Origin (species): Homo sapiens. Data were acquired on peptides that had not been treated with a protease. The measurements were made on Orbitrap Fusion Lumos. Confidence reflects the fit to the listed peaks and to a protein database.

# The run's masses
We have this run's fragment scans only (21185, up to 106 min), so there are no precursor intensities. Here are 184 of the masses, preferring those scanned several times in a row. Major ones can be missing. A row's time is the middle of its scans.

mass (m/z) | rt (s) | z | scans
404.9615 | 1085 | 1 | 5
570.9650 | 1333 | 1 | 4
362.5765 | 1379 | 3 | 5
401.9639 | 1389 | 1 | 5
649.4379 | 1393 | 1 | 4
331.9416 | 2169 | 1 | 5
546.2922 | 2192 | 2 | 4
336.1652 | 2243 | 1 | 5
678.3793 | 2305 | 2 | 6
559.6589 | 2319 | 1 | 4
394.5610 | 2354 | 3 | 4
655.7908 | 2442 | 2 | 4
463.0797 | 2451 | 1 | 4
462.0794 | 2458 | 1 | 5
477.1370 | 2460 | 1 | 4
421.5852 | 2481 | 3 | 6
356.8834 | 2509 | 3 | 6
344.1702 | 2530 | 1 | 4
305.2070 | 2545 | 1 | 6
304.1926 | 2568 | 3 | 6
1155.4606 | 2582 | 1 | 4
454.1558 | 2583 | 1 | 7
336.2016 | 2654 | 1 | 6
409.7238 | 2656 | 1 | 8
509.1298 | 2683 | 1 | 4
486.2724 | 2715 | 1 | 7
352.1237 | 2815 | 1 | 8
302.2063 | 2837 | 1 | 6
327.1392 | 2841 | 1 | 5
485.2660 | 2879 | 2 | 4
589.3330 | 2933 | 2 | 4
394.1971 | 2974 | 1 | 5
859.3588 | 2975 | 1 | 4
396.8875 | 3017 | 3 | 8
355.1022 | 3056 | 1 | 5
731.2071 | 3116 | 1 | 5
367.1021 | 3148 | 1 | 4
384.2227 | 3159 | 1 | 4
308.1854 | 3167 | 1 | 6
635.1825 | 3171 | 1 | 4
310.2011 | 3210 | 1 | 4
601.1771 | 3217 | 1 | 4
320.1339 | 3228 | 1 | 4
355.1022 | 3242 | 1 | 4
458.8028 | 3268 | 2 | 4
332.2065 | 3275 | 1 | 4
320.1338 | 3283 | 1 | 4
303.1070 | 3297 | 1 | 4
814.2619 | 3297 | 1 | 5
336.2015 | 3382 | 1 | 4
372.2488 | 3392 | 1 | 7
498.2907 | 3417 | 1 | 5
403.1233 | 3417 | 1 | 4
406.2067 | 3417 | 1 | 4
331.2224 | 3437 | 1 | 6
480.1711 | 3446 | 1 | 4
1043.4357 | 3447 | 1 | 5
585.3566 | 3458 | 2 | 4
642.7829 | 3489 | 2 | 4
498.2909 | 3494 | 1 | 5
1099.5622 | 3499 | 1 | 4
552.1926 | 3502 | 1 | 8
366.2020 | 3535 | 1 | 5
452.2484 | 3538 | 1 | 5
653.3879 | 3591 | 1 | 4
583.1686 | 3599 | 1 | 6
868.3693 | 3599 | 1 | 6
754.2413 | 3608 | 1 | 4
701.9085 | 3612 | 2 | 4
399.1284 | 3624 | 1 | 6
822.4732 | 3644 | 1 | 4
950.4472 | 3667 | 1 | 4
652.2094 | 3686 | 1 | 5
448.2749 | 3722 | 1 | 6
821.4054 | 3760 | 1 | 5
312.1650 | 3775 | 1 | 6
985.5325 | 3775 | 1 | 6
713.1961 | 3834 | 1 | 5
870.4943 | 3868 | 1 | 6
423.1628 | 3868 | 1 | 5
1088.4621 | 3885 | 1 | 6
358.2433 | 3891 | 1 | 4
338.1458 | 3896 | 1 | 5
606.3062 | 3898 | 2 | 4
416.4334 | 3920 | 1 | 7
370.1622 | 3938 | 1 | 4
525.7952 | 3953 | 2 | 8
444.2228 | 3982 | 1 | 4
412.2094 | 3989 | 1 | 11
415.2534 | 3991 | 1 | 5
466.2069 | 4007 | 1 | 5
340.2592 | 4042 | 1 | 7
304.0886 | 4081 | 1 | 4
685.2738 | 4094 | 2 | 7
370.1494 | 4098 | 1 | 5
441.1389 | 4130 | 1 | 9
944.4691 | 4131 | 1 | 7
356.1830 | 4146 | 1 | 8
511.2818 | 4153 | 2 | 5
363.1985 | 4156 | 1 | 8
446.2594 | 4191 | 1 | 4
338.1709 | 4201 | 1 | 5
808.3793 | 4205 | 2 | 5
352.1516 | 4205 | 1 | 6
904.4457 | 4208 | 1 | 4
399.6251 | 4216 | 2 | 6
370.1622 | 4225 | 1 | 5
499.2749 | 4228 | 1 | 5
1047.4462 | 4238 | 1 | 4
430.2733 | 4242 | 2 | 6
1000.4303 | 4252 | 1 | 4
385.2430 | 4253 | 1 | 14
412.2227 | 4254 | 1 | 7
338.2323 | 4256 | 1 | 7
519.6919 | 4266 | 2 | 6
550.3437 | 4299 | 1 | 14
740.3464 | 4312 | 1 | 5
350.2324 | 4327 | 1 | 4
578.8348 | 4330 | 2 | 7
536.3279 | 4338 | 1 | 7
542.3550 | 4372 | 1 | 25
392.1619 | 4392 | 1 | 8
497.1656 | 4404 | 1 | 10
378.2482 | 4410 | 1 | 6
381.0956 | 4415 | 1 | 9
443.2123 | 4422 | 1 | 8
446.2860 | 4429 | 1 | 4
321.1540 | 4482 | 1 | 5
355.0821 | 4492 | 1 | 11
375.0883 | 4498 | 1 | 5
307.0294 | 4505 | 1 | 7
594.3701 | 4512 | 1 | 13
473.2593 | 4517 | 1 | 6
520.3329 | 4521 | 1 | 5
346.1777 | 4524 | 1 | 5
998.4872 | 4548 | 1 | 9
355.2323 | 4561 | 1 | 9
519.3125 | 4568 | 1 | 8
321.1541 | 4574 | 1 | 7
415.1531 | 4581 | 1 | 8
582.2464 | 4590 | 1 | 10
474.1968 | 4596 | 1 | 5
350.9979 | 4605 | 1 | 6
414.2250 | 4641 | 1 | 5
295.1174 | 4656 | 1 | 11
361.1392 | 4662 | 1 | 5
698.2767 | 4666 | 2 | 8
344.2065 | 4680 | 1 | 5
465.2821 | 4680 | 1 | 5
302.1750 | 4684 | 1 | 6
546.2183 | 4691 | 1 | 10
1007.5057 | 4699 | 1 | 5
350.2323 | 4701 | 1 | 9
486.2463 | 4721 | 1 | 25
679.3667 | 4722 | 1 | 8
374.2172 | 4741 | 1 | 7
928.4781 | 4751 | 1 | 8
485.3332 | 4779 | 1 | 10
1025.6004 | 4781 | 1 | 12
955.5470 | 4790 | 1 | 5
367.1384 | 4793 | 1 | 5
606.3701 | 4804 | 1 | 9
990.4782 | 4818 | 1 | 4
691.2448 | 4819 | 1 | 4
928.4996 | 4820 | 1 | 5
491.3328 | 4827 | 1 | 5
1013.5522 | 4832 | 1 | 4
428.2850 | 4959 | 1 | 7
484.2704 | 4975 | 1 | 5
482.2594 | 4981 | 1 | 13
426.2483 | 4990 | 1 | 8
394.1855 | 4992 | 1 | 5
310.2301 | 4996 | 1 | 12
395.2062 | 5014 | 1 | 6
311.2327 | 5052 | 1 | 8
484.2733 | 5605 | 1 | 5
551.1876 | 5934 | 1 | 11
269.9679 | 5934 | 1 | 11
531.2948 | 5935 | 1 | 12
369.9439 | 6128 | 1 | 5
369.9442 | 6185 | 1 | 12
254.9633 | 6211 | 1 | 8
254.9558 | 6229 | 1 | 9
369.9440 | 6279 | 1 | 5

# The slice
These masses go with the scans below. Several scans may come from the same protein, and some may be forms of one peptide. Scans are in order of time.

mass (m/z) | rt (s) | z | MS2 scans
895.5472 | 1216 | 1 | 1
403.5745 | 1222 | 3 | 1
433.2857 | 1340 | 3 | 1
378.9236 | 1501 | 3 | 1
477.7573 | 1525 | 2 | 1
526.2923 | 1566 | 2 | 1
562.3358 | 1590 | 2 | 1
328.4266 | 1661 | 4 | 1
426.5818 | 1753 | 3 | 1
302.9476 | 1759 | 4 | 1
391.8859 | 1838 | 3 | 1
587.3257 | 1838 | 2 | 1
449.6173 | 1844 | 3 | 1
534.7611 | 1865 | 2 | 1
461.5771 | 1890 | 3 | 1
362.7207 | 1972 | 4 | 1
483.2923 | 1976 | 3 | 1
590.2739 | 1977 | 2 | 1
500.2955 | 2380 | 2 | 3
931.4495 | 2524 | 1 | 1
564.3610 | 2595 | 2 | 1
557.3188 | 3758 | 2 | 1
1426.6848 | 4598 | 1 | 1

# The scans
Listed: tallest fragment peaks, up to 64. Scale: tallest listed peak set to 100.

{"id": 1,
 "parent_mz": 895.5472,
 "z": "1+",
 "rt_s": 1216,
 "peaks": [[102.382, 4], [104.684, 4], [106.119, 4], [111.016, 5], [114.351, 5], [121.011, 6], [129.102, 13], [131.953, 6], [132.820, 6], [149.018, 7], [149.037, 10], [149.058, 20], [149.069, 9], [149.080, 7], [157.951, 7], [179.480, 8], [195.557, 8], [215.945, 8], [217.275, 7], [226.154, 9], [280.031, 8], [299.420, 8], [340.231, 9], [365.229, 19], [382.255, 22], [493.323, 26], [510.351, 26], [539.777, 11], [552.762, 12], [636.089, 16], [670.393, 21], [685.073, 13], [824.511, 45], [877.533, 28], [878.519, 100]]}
Peptide matches:
  KPRKPAGAA (0.90)
From: Histone H1.3 (H1-3, P16402)
Interpreted peaks: 226.154 = b2, 382.255 = b3, 493.323 = b4-NH3, 510.351 = b4, 670.393 = y7, 877.533 = precursor-H2O, 878.519 = precursor-NH3

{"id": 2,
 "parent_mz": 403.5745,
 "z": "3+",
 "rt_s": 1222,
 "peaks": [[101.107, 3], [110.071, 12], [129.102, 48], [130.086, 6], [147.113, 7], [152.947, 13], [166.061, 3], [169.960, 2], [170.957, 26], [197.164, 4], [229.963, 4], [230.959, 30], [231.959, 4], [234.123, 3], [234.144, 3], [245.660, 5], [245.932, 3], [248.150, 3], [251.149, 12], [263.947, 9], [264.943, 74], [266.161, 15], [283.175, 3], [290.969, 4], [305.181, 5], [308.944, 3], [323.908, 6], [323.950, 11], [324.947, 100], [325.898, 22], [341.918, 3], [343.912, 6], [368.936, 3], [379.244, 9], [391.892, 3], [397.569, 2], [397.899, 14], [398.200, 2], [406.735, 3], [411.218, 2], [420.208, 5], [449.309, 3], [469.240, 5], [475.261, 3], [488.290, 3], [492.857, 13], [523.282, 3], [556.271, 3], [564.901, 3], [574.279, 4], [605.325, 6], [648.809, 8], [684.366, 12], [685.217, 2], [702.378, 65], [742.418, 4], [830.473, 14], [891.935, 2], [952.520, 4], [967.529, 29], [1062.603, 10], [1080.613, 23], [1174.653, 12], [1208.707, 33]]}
Peptide matches:
  KLHKPGKDASK (0.99)
From: Myelin protein P0 (MPZ, P25189)
Interpreted peaks: 101.107 = a1, 110.071 = H immonium, 129.102 = y1-H2O, 130.086 = y1-NH3, 147.113 = y1, 234.144 = y2, 245.660 = b4-NH3++, 283.175 = internal KPG, 305.181 = y3, 379.244 = b3, 397.569 = precursor-H2O+++, 397.899 = precursor-NH3+++, 398.200 = internal PGKD, 406.735 = y8-H2O++, 420.208 = y4, 469.240 = internal PGKDA, 475.261 = y9-H2O++, 488.290 = b9++, 556.271 = internal PGKDAS, 605.325 = y6, 684.366 = y7-H2O, 702.378 = y7, 830.473 = y8, 967.529 = y9, 1062.603 = b10, 1080.613 = y10, 1208.707 = precursor

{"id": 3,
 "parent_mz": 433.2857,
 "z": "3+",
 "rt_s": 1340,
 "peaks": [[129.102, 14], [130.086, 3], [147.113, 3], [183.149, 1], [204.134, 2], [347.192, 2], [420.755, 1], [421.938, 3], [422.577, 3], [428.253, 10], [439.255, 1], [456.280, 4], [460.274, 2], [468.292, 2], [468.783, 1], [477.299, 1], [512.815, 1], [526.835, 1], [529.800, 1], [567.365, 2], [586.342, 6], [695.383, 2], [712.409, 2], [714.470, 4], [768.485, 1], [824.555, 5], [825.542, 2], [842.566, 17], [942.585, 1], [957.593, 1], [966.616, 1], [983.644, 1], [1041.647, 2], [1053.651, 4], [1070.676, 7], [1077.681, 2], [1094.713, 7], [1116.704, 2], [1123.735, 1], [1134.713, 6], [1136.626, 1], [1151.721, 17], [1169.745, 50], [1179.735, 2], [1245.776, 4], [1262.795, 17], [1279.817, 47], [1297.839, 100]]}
Peptide matches:
  KVLDRRVVKGK (0.99)
From: Chromobox protein homolog 1 (CBX1, P83916)
Interpreted peaks: 129.102 = y1-H2O, 130.086 = y1-NH3, 147.113 = y1, 204.134 = y2, 439.255 = b4-NH3, 456.280 = b4, 526.835 = y9-H2O++, 567.365 = b10-H2O++, 768.485 = b6, 825.542 = y7-NH3, 842.566 = y7, 957.593 = y8, 966.616 = b8, 1053.651 = y9-NH3, 1070.676 = y9, 1077.681 = b9-NH3, 1094.713 = b9, 1134.713 = b10-NH3, 1169.745 = y10, 1297.839 = precursor

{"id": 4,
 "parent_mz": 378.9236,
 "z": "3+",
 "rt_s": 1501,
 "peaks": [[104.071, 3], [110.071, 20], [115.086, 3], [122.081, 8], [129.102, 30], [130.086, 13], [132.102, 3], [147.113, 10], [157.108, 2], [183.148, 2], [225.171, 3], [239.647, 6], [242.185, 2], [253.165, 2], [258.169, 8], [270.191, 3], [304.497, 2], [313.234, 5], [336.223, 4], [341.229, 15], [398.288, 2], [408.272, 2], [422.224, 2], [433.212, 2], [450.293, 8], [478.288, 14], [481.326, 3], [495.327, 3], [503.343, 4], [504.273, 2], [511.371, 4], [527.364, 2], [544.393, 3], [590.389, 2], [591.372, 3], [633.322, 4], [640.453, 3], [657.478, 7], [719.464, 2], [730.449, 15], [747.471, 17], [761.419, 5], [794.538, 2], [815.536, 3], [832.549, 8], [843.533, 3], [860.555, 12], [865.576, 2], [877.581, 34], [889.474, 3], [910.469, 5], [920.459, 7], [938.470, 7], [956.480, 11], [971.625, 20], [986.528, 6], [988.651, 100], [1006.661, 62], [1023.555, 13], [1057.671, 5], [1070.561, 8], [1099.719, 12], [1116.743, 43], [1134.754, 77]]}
Peptide matches:
  RLAHIRLKK (0.99)
From: THO complex subunit 5 (THOC5, Q13769)
Interpreted peaks: 110.071 = H immonium, 129.102 = y1-H2O, 130.086 = y1-NH3, 147.113 = y1, 239.647 = b4++, 242.185 = internal LK, 253.165 = b2-NH3, 270.191 = b2, 313.234 = a3, 341.229 = b3, 398.288 = internal RLK, 450.293 = a4, 478.288 = b4, 511.371 = internal IRLK, 527.364 = y4-NH3, 544.393 = y4, 591.372 = b5, 640.453 = y5-NH3, 657.478 = y5, 730.449 = b6-NH3, 747.471 = b6, 794.538 = y6, 843.533 = b7-NH3, 860.555 = b7, 865.576 = y7, 971.625 = b8-NH3, 988.651 = b8, 1134.754 = precursor

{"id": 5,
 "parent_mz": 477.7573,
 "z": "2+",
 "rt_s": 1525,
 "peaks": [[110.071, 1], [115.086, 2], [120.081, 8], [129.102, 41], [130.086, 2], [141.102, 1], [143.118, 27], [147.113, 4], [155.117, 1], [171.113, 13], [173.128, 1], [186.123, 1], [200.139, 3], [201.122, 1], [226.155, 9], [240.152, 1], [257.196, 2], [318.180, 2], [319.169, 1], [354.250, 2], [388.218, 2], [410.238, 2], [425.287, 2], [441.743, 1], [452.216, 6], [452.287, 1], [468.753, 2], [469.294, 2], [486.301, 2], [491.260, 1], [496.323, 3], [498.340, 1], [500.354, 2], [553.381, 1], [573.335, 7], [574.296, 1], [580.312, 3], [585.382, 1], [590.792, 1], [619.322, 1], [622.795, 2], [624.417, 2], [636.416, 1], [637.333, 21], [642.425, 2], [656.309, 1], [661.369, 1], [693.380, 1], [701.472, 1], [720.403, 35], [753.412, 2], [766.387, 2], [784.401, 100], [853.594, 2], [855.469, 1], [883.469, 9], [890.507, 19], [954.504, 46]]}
Peptide matches:
  AVFGKSAM(ox)K (0.99)
From: GTPase IMAP family member 7 (GIMAP7, Q8NHV1)
Interpreted peaks: 120.081 = F immonium, 129.102 = y1-H2O, 130.086 = y1-NH3, 143.118 = a2, 147.113 = y1, 171.113 = b2, 186.123 = internal GK, 318.180 = b3, 319.169 = y6++, 388.218 = y4-CH4SO, 452.216 = y4, 468.753 = precursor-H2O++, 573.335 = y6-CH4SO, 580.312 = y5, 619.322 = y6-H2O, 637.333 = y6, 661.369 = b7, 720.403 = y7-CH4SO, 766.387 = y7-H2O, 784.401 = y7, 883.469 = y8, 954.504 = precursor

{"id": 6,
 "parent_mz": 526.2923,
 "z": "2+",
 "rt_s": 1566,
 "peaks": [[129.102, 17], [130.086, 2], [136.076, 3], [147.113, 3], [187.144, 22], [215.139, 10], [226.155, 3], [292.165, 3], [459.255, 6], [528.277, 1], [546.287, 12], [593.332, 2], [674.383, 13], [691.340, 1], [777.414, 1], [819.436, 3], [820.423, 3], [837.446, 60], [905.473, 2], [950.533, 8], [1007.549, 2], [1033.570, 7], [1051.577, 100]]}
Peptide matches:
  TLYKSPSQK (0.99)
From: DNA repair protein RAD51 homolog 3 (RAD51C, O43502)
Interpreted peaks: 129.102 = y1-H2O, 130.086 = y1-NH3, 136.076 = Y immonium, 147.113 = y1, 187.144 = a2, 215.139 = b2, 292.165 = internal YK, 459.255 = y4, 528.277 = y5-H2O, 546.287 = y5, 593.332 = b5, 674.383 = y6, 777.414 = b7, 819.436 = y7-H2O, 820.423 = y7-NH3, 837.446 = y7, 905.473 = b8, 950.533 = y8, 1051.577 = precursor

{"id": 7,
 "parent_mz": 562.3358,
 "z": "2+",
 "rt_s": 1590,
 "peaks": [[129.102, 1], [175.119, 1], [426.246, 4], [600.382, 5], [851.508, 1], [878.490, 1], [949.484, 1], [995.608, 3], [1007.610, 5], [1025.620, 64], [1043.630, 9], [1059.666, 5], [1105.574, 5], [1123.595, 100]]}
Peptide matches:
  RIYAM(ox)KVVK (0.60)
From: Protein kinase C iota type (PRKCI, P41743), if the peptide is right
Interpreted peaks: 129.102 = y1-H2O, 878.490 = b7

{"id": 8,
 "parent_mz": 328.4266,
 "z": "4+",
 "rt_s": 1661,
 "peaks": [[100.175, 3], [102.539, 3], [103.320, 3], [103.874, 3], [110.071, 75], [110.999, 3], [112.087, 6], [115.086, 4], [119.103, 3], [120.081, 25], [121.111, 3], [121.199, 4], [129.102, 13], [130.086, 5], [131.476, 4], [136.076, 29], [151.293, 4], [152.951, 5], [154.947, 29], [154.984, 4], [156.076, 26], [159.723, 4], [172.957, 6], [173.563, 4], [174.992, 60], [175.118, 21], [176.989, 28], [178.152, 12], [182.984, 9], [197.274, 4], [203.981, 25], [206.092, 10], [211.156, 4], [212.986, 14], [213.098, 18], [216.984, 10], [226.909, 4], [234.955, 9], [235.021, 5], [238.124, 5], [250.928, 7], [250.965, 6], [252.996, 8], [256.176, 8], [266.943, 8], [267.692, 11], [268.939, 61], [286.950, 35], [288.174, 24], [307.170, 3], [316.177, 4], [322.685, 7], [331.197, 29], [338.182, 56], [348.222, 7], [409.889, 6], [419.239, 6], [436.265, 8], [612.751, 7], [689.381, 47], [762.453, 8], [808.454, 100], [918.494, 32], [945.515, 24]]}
Peptide matches:
  RVYRNFHYR (0.99)
From: Protein unc-50 homolog (UNC50, Q53HI1)
Interpreted peaks: 110.071 = H immonium, 112.087 = R-NH3 immonium, 120.081 = b2-NH3++, 136.076 = Y immonium, 175.118 = y1, 238.124 = y3++, 256.176 = b2, 288.174 = b4++, 338.182 = y2, 419.239 = b3, 689.381 = b5

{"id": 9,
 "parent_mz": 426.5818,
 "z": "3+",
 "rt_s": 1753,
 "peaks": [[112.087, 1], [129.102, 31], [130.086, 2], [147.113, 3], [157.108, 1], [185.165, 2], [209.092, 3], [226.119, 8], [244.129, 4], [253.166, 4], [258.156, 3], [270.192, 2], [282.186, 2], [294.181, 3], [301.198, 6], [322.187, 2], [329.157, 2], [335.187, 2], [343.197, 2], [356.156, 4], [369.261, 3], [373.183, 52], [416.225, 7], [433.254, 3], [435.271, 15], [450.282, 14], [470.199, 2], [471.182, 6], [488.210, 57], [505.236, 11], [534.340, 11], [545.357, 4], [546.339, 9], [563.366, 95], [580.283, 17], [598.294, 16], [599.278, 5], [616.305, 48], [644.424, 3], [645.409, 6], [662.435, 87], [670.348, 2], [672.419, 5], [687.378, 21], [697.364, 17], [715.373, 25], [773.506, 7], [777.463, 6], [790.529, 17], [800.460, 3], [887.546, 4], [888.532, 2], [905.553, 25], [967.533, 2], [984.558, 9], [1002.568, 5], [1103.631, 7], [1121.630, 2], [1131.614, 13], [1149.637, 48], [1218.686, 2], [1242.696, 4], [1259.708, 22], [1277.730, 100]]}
Peptide matches:
  RTDDKVIRFK (0.99)
From: Constitutive coactivator of PPAR-gamma-like protein 1 (FAM120A, Q9NZB2)
Interpreted peaks: 112.087 = R-NH3 immonium, 129.102 = y1-H2O, 130.086 = y1-NH3, 147.113 = y1, 244.129 = internal DK, 258.156 = b2, 270.192 = internal IR, 282.186 = y4++, 294.181 = y2, 343.197 = internal DKV, 356.156 = b3-NH3, 369.261 = internal VIR, 373.183 = b3, 433.254 = y3-NH3, 450.282 = y3, 470.199 = b4-H2O, 471.182 = b4-NH3, 488.210 = b4, 545.357 = y4-H2O, 546.339 = y4-NH3, 563.366 = y4, 598.294 = b5-H2O, 599.278 = b5-NH3, 616.305 = b5, 645.409 = y5-NH3, 662.435 = y5, 687.378 = a6, 697.364 = b6-H2O, 715.373 = b6, 773.506 = y6-NH3, 790.529 = y6, 887.546 = y7-H2O, 888.532 = y7-NH3, 905.553 = y7, 967.533 = b8-NH3, 984.558 = b8, 1002.568 = y8-H2O, 1121.630 = y9, 1277.730 = precursor

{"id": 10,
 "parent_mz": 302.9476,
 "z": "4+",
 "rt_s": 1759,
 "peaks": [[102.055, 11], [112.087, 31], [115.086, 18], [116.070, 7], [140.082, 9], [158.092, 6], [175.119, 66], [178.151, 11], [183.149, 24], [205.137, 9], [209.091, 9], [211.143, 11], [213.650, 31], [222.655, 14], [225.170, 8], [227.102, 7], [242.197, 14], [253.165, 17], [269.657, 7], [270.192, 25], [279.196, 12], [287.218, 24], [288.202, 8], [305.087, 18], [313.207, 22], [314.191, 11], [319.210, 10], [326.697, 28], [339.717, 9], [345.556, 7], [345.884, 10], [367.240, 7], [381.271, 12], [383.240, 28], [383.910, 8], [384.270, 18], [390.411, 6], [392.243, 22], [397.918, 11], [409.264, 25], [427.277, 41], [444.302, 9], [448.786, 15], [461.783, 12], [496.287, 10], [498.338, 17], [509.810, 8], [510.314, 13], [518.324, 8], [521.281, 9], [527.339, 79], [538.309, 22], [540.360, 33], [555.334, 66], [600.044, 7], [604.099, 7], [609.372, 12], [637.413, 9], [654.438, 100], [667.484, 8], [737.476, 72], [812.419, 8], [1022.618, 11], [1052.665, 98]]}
Peptide matches:
  RLREPLLRR (0.99)
From: Mucosa-associated lymphoid tissue lymphoma translocation protein 1 (MALT1, Q9UDY8)
Interpreted peaks: 102.055 = E immonium, 112.087 = R-NH3 immonium, 158.092 = y1-NH3, 175.119 = y1, 183.149 = internal PL-CO, 205.137 = b3-NH3++, 209.091 = internal EP-H2O, 211.143 = internal PL, 213.650 = b3++, 222.655 = y3++, 227.102 = internal EP, 242.197 = a2, 253.165 = b2-NH3, 269.657 = b4-NH3++, 270.192 = b2, 279.196 = y4++, 313.207 = y2-H2O, 314.191 = y2-NH3, 319.210 = y5-NH3++, 326.697 = b5++, 345.556 = b8+++, 383.240 = b6++, 392.243 = y6++, 409.264 = b3-NH3, 427.277 = y3-NH3, 444.302 = y3, 461.783 = y7-NH3++, 496.287 = internal LREP, 518.324 = y8-NH3++, 527.339 = a4, 538.309 = b4-NH3, 540.360 = y4-NH3, 555.334 = b4, 637.413 = y5-NH3, 654.438 = y5, 1052.665 = y8

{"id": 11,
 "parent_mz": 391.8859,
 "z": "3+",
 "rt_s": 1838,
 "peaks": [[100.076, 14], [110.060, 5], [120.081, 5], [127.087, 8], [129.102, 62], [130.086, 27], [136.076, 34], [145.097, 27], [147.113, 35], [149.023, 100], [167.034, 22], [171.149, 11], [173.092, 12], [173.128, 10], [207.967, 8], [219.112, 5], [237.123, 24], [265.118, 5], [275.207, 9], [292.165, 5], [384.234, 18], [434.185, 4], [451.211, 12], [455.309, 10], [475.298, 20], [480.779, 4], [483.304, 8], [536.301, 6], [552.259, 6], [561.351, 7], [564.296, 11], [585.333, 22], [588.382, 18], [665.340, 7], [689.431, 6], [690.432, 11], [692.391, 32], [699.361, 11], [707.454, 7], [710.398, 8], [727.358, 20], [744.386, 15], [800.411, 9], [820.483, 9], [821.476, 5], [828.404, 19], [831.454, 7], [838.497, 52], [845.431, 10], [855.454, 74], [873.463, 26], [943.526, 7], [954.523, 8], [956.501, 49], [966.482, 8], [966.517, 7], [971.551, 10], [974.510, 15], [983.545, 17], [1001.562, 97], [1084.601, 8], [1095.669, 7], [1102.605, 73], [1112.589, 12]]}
Peptide matches:
  ATYMRIYKK (0.99)
From: Large ribosomal subunit protein eL21 (RPL21, P46778)
Interpreted peaks: 129.102 = y1-H2O, 130.086 = y1-NH3, 136.076 = Y immonium, 145.097 = a2, 147.113 = y1, 173.092 = b2, 275.207 = y2, 451.211 = internal YMR, 552.259 = internal TYMR, 561.351 = internal RIYK, 564.296 = internal YMRI, 690.432 = y5-NH3, 707.454 = y5, 821.476 = y6-NH3, 838.497 = y6, 1001.562 = y7, 1084.601 = y8-H2O, 1102.605 = y8

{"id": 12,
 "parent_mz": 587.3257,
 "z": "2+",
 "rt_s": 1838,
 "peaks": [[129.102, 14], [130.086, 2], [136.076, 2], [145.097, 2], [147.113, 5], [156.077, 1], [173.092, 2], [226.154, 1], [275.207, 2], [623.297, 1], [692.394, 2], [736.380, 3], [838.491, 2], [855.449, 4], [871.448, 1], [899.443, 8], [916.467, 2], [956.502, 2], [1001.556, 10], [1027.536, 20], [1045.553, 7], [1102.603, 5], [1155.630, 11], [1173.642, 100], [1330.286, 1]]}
The same neutral mass as scan 11, in a different charge state and at about the same time. The peaks in common include scan 11's b2, y1, y2, y6, y7 and y8.
Peptide matches:
  ATYMRIYKK (0.99)
From: Large ribosomal subunit protein eL21 (RPL21, P46778)
Interpreted peaks: 129.102 = y1-H2O, 130.086 = y1-NH3, 136.076 = Y immonium, 145.097 = a2, 147.113 = y1, 173.092 = b2, 275.207 = y2, 623.297 = b5, 736.380 = b6, 838.491 = y6, 871.448 = a7, 899.443 = b7, 1001.556 = y7, 1027.536 = b8, 1102.603 = y8, 1173.642 = precursor

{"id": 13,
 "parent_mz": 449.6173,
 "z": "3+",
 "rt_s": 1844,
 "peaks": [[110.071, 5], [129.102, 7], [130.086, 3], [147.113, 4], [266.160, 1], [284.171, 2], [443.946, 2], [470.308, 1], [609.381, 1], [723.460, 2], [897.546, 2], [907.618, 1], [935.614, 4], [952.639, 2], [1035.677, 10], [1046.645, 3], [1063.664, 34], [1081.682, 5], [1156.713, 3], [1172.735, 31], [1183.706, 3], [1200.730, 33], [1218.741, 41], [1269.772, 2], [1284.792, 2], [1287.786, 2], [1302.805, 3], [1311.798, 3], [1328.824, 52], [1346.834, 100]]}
Peptide matches:
  RLVTPRVLQHK (0.99)
From: Small ribosomal subunit protein eS6 (RPS6, P62753)
Interpreted peaks: 110.071 = H immonium, 129.102 = y1-H2O, 130.086 = y1-NH3, 147.113 = y1, 266.160 = y2-H2O, 284.171 = y2, 443.946 = precursor-NH3+++, 470.308 = b4, 723.460 = b6, 907.618 = a8, 935.614 = b8, 1035.677 = a9, 1046.645 = b9-NH3, 1063.664 = b9, 1172.735 = y10-H2O, 1183.706 = b10-NH3, 1200.730 = b10, 1346.834 = precursor

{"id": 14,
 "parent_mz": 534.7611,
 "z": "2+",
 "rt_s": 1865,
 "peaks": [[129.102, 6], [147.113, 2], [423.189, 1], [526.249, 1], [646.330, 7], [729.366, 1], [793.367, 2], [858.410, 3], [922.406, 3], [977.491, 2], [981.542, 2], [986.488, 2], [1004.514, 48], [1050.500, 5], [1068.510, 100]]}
Peptide matches:
  RLFGGDM(ox)EK (0.90)
From: Rho GTPase-activating protein 4 (ARHGAP4, P98171)
Interpreted peaks: 129.102 = y1-H2O, 147.113 = y1, 423.189 = y3, 526.249 = precursor-NH3++, 646.330 = b6, 729.366 = b7-CH4SO, 793.367 = b7, 858.410 = b8-CH4SO, 922.406 = b8, 1068.510 = precursor

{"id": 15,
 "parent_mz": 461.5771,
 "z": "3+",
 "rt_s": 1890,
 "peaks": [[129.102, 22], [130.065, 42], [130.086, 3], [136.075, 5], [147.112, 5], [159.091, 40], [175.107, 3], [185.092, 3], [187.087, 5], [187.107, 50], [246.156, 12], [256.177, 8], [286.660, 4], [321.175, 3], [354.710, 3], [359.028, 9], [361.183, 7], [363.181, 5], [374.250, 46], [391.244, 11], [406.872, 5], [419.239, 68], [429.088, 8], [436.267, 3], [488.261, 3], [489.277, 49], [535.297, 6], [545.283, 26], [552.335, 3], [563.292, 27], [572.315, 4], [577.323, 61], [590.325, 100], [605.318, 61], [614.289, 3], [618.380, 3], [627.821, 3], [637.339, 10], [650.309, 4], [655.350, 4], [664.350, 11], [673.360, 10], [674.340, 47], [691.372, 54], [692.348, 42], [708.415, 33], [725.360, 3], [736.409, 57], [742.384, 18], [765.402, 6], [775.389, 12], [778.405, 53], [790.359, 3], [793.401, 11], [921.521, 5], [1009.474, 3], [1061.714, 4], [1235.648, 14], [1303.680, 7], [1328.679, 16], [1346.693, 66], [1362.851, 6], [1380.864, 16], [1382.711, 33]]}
Peptide matches:
  RVYWSTTDARK (0.99)
From: Histone-lysine N-methyltransferase 2A (KMT2A, Q03164)
Interpreted peaks: 129.102 = y1-H2O, 130.086 = y1-NH3, 136.075 = Y immonium, 147.112 = y1, 159.091 = W immonium, 256.177 = b2, 286.660 = y5-H2O++, 374.250 = y3, 391.244 = a3, 419.239 = b3, 489.277 = y4, 572.315 = y5-H2O, 577.323 = a4, 590.325 = y5, 605.318 = b4, 673.360 = y6-H2O, 674.340 = b5-H2O, 691.372 = y6, 692.348 = b5, 765.402 = a6, 775.389 = b6-H2O, 778.405 = y7, 793.401 = b6, 1009.474 = b8, 1382.711 = precursor

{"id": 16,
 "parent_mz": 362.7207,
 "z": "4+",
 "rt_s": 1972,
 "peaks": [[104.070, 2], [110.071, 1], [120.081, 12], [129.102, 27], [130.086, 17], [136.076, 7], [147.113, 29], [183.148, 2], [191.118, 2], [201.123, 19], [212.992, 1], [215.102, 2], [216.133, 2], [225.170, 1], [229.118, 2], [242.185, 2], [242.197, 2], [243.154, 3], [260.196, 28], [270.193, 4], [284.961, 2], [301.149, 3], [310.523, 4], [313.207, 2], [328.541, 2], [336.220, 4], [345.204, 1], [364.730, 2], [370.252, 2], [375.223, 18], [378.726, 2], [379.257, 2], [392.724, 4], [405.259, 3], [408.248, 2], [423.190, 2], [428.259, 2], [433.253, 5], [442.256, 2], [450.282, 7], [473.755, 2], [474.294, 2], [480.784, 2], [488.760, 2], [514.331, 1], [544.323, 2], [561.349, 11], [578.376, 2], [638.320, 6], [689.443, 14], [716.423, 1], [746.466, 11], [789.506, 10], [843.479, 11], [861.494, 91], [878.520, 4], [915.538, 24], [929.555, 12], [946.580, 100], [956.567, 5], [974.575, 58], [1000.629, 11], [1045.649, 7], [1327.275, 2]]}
Peptide matches:
  RIYKKGDIVDIK (0.99)
From: Large ribosomal subunit protein eL21 (RPL21, P46778)
Interpreted peaks: 129.102 = y1-H2O, 130.086 = y1-NH3, 136.076 = Y immonium, 147.113 = y1, 201.123 = internal DI-CO, 215.102 = internal VD, 229.118 = internal DI, 242.185 = y2-H2O, 242.197 = a2, 260.196 = y2, 270.193 = b2, 301.149 = internal KGD, 336.220 = b5-H2O++, 364.730 = b6-H2O++, 375.223 = y3, 405.259 = a3, 433.253 = b3, 474.294 = y4, 544.323 = b4-NH3, 561.349 = b4, 689.443 = b5, 746.466 = b6, 843.479 = b7-H2O, 861.494 = b7, 946.580 = a8, 956.567 = b8-H2O, 974.575 = b8

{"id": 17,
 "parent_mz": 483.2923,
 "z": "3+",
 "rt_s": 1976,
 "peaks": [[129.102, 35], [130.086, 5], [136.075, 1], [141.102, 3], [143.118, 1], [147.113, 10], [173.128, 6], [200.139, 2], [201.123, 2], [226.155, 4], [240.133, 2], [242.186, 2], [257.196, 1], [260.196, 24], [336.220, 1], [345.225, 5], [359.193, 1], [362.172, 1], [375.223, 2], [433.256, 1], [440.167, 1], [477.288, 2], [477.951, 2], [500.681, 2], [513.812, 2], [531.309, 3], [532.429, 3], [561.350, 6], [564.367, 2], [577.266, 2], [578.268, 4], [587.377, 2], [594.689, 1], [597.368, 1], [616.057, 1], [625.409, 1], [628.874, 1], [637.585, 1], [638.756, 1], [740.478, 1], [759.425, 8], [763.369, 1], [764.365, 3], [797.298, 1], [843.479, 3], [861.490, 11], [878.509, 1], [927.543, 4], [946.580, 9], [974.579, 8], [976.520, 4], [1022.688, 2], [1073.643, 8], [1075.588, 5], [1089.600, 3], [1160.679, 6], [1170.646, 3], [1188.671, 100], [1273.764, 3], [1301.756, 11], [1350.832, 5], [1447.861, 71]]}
Same neutral mass as scan 16, in a different charge state and at about the same time. The peaks in common include that scan's b3, b4, b7, b8, y1, y2 and y3.
Peptide matches:
  RIYKKGDIVDIK (0.99)
From: Large ribosomal subunit protein eL21 (RPL21, P46778)
Interpreted peaks: 129.102 = y1-H2O, 130.086 = y1-NH3, 136.075 = Y immonium, 147.113 = y1, 242.186 = y2-H2O, 257.196 = internal KK, 260.196 = y2, 336.220 = b5-H2O++, 345.225 = b5++, 375.223 = y3, 433.256 = b3, 477.288 = precursor-H2O+++, 561.350 = b4, 587.377 = y5, 759.425 = y7, 843.479 = b7-H2O, 861.490 = b7, 946.580 = a8, 974.579 = b8, 1073.643 = b9, 1160.679 = a10, 1188.671 = b10, 1273.764 = a11, 1301.756 = b11, 1447.861 = precursor

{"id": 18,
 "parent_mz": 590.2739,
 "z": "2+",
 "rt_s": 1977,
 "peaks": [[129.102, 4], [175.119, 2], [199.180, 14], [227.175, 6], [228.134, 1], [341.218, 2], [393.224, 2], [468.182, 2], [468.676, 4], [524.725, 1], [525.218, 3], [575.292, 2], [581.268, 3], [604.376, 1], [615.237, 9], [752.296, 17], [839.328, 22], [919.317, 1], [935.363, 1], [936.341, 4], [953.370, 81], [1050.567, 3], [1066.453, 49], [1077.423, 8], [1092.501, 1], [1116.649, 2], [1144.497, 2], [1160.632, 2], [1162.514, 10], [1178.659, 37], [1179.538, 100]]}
Peptide matches: no peptide assigned

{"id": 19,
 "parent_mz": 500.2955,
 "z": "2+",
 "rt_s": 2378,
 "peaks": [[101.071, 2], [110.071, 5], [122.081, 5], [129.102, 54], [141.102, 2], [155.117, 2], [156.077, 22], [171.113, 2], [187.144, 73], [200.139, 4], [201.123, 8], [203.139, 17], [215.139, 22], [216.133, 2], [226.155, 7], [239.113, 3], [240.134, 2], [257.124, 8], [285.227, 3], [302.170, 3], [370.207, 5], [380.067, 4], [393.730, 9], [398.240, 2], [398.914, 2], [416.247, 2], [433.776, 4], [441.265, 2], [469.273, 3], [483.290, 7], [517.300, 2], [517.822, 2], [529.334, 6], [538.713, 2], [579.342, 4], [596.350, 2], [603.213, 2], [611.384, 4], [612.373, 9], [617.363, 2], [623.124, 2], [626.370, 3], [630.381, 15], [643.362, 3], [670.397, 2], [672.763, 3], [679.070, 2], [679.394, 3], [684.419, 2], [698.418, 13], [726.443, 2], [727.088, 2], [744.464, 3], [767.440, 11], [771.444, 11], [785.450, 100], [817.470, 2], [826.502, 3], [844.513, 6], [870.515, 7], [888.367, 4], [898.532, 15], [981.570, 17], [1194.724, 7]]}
Peptide matches:
  TLSSKLLTH (0.99)
From: T-complex protein 1 subunit beta (CCT2, P78371)
Interpreted peaks: 110.071 = H immonium, 156.077 = y1, 187.144 = a2, 201.123 = internal LS, 215.139 = b2, 216.133 = internal SK, 239.113 = y2-H2O, 257.124 = y2, 302.170 = b3, 370.207 = y3, 416.247 = internal LSSK, 483.290 = y4, 517.300 = b5, 611.384 = y5, 612.373 = b6-H2O, 630.381 = b6, 698.418 = y6, 726.443 = b7-NH3, 767.440 = y7-H2O, 785.450 = y7, 826.502 = b8-H2O, 844.513 = b8, 898.532 = y8

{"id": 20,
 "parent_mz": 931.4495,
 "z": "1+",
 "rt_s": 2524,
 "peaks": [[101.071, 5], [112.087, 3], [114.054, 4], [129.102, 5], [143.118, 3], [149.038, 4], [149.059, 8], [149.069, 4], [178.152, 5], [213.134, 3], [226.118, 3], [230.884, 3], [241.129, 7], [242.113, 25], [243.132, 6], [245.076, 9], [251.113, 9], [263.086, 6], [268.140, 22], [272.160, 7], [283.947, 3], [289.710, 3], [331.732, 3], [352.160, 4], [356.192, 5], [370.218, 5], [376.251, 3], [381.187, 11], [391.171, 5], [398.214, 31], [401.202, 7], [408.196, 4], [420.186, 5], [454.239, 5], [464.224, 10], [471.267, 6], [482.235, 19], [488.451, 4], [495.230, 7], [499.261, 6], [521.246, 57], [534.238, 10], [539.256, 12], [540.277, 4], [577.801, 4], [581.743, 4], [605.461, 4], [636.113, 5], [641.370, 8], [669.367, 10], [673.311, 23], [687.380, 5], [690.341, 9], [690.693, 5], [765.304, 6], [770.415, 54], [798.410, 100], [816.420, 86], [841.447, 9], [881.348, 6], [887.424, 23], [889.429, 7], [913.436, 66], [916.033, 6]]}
Peptide matches:
  (ac)-AQRTGLED (0.99)
From: Myosin-10 (MYH10, P35580)
Interpreted peaks: 101.071 = Q immonium, 112.087 = R-NH3 immonium, 114.054 = b1, 242.113 = b2, 243.132 = internal LE, 245.076 = y2-H2O, 263.086 = y2, 272.160 = internal TGL, 370.218 = a3, 398.214 = b3, 401.202 = internal TGLE, 471.267 = a4, 482.235 = b4-NH3, 499.261 = b4, 534.238 = y5, 539.256 = b5-NH3, 641.370 = a6, 669.367 = b6, 673.311 = y6-NH3, 690.341 = y6, 770.415 = a7, 798.410 = b7, 913.436 = precursor-H2O

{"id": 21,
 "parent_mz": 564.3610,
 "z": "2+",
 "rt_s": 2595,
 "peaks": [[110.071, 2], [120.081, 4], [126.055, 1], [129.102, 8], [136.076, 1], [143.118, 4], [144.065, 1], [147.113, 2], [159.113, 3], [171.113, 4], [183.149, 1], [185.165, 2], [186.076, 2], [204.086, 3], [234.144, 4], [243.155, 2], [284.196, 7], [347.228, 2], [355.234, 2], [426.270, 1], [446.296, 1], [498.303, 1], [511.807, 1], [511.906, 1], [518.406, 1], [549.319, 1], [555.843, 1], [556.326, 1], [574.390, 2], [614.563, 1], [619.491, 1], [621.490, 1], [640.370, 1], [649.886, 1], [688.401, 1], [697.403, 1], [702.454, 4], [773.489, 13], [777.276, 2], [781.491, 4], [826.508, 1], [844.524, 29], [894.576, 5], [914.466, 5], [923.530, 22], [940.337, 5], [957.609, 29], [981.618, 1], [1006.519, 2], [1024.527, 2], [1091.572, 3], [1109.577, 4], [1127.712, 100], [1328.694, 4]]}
Peptide matches:
  GLLAAQKVISK (0.99)
From: NAD-dependent malic enzyme, mitochondrial (ME2, P23368)
Interpreted peaks: 129.102 = y1-H2O, 143.118 = a2, 147.113 = y1, 171.113 = b2, 234.144 = y2, 284.196 = b3, 347.228 = y3, 355.234 = b4, 426.270 = b5, 446.296 = y4, 555.843 = precursor-NH3++, 574.390 = y5, 702.454 = y6, 773.489 = y7, 781.491 = b8, 826.508 = y8-H2O, 844.524 = y8, 894.576 = b9, 957.609 = y9, 1127.712 = precursor

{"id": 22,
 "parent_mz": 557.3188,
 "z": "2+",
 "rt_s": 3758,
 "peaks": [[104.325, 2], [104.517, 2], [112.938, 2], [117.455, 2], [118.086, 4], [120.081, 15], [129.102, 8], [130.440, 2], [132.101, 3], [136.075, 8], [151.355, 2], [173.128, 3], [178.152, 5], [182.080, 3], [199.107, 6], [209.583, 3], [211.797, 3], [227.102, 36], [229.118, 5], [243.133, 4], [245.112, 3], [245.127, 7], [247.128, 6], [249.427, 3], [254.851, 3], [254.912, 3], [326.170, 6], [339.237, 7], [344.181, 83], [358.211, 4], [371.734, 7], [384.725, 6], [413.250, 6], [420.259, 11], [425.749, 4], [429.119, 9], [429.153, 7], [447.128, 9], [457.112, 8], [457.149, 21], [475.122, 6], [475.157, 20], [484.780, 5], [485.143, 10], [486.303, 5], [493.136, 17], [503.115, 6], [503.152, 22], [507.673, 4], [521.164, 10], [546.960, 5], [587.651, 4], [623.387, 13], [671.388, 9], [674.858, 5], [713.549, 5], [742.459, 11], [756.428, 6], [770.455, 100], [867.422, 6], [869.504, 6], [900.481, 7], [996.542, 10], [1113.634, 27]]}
Peptide matches:
  FPIKNAVPEV (0.99)
From: Protein numb homolog (NUMB, P49757)
Interpreted peaks: 118.086 = y1, 120.081 = F immonium, 199.107 = internal PE-CO, 227.102 = internal PE, 229.118 = y2-H2O, 245.127 = b2, 247.128 = y2, 326.170 = y3-H2O, 339.237 = internal PIK, 344.181 = y3, 358.211 = b3, 413.250 = internal KNAV, 425.749 = b8-NH3++, 486.303 = b4, 623.387 = internal PIKNAV, 671.388 = b6, 742.459 = a7, 756.428 = y7, 770.455 = b7, 869.504 = y8, 996.542 = b9, 1113.634 = precursor

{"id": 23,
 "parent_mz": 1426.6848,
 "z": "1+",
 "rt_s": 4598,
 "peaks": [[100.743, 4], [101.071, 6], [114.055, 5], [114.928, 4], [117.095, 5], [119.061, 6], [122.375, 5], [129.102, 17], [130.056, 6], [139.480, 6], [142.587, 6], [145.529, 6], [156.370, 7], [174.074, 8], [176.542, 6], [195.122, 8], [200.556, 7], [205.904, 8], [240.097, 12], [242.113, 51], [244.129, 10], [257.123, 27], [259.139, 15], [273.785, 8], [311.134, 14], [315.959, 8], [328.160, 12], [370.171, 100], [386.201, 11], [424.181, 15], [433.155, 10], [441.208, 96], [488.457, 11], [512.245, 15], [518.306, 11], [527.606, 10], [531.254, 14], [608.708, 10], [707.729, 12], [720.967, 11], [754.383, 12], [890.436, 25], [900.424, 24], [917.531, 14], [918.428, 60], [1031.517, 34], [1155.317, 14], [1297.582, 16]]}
Peptide matches:
  (ac)-AQQAADKYLYVD (0.99)
From: Myosin-9 (MYH9, P35579)
Interpreted peaks: 101.071 = Q immonium, 114.055 = b1, 242.113 = b2, 244.129 = internal DK, 257.123 = internal QQ, 328.160 = internal QQA, 370.171 = b3, 386.201 = internal AADK, 441.208 = b4, 512.245 = b5, 890.436 = a8, 900.424 = b8-H2O, 918.428 = b8, 1031.517 = b9

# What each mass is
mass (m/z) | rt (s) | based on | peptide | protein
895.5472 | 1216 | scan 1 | KPRKPAGAA | H1-3
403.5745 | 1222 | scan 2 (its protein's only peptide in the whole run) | KLHKPGKDASK | MPZ (rests on one peptide)
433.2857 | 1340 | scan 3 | KVLDRRVVKGK | CBX1
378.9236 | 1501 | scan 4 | RLAHIRLKK | THOC5
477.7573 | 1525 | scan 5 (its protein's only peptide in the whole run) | AVFGKSAM(ox)K | GIMAP7 (rests on one peptide)
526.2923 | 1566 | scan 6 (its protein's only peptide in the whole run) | TLYKSPSQK | RAD51C (rests on one peptide)
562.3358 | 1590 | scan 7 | RIYAM(ox)KVVK (uncertain) | PRKCI, if the peptide is right
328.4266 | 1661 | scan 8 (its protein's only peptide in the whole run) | RVYRNFHYR | UNC50 (rests on one peptide)
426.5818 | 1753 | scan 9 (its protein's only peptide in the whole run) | RTDDKVIRFK | FAM120A (rests on one peptide)
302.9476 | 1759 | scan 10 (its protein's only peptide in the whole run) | RLREPLLRR | MALT1 (rests on one peptide)
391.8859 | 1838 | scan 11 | ATYMRIYKK | RPL21
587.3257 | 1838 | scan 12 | ATYMRIYKK | RPL21
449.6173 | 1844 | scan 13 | RLVTPRVLQHK | RPS6
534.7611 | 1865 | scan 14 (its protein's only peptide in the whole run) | RLFGGDM(ox)EK | ARHGAP4 (rests on one peptide)
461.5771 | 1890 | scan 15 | RVYWSTTDARK | KMT2A
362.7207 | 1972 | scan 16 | RIYKKGDIVDIK | RPL21
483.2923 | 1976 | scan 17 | RIYKKGDIVDIK | RPL21
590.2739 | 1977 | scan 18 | not assigned | -
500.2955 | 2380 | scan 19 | TLSSKLLTH | CCT2
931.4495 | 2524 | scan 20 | (ac)-AQRTGLED | MYH10
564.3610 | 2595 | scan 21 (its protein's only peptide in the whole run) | GLLAAQKVISK | ME2 (rests on one peptide)
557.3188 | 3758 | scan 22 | FPIKNAVPEV | NUMB
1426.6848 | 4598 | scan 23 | (ac)-AQQAADKYLYVD | MYH9

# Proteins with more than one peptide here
- Scans 11, 12, 16 and 17: 2 peptides of Large ribosomal subunit protein eL21 (RPL21, P46778). These scans cover residues 28-43 of its 160 residues.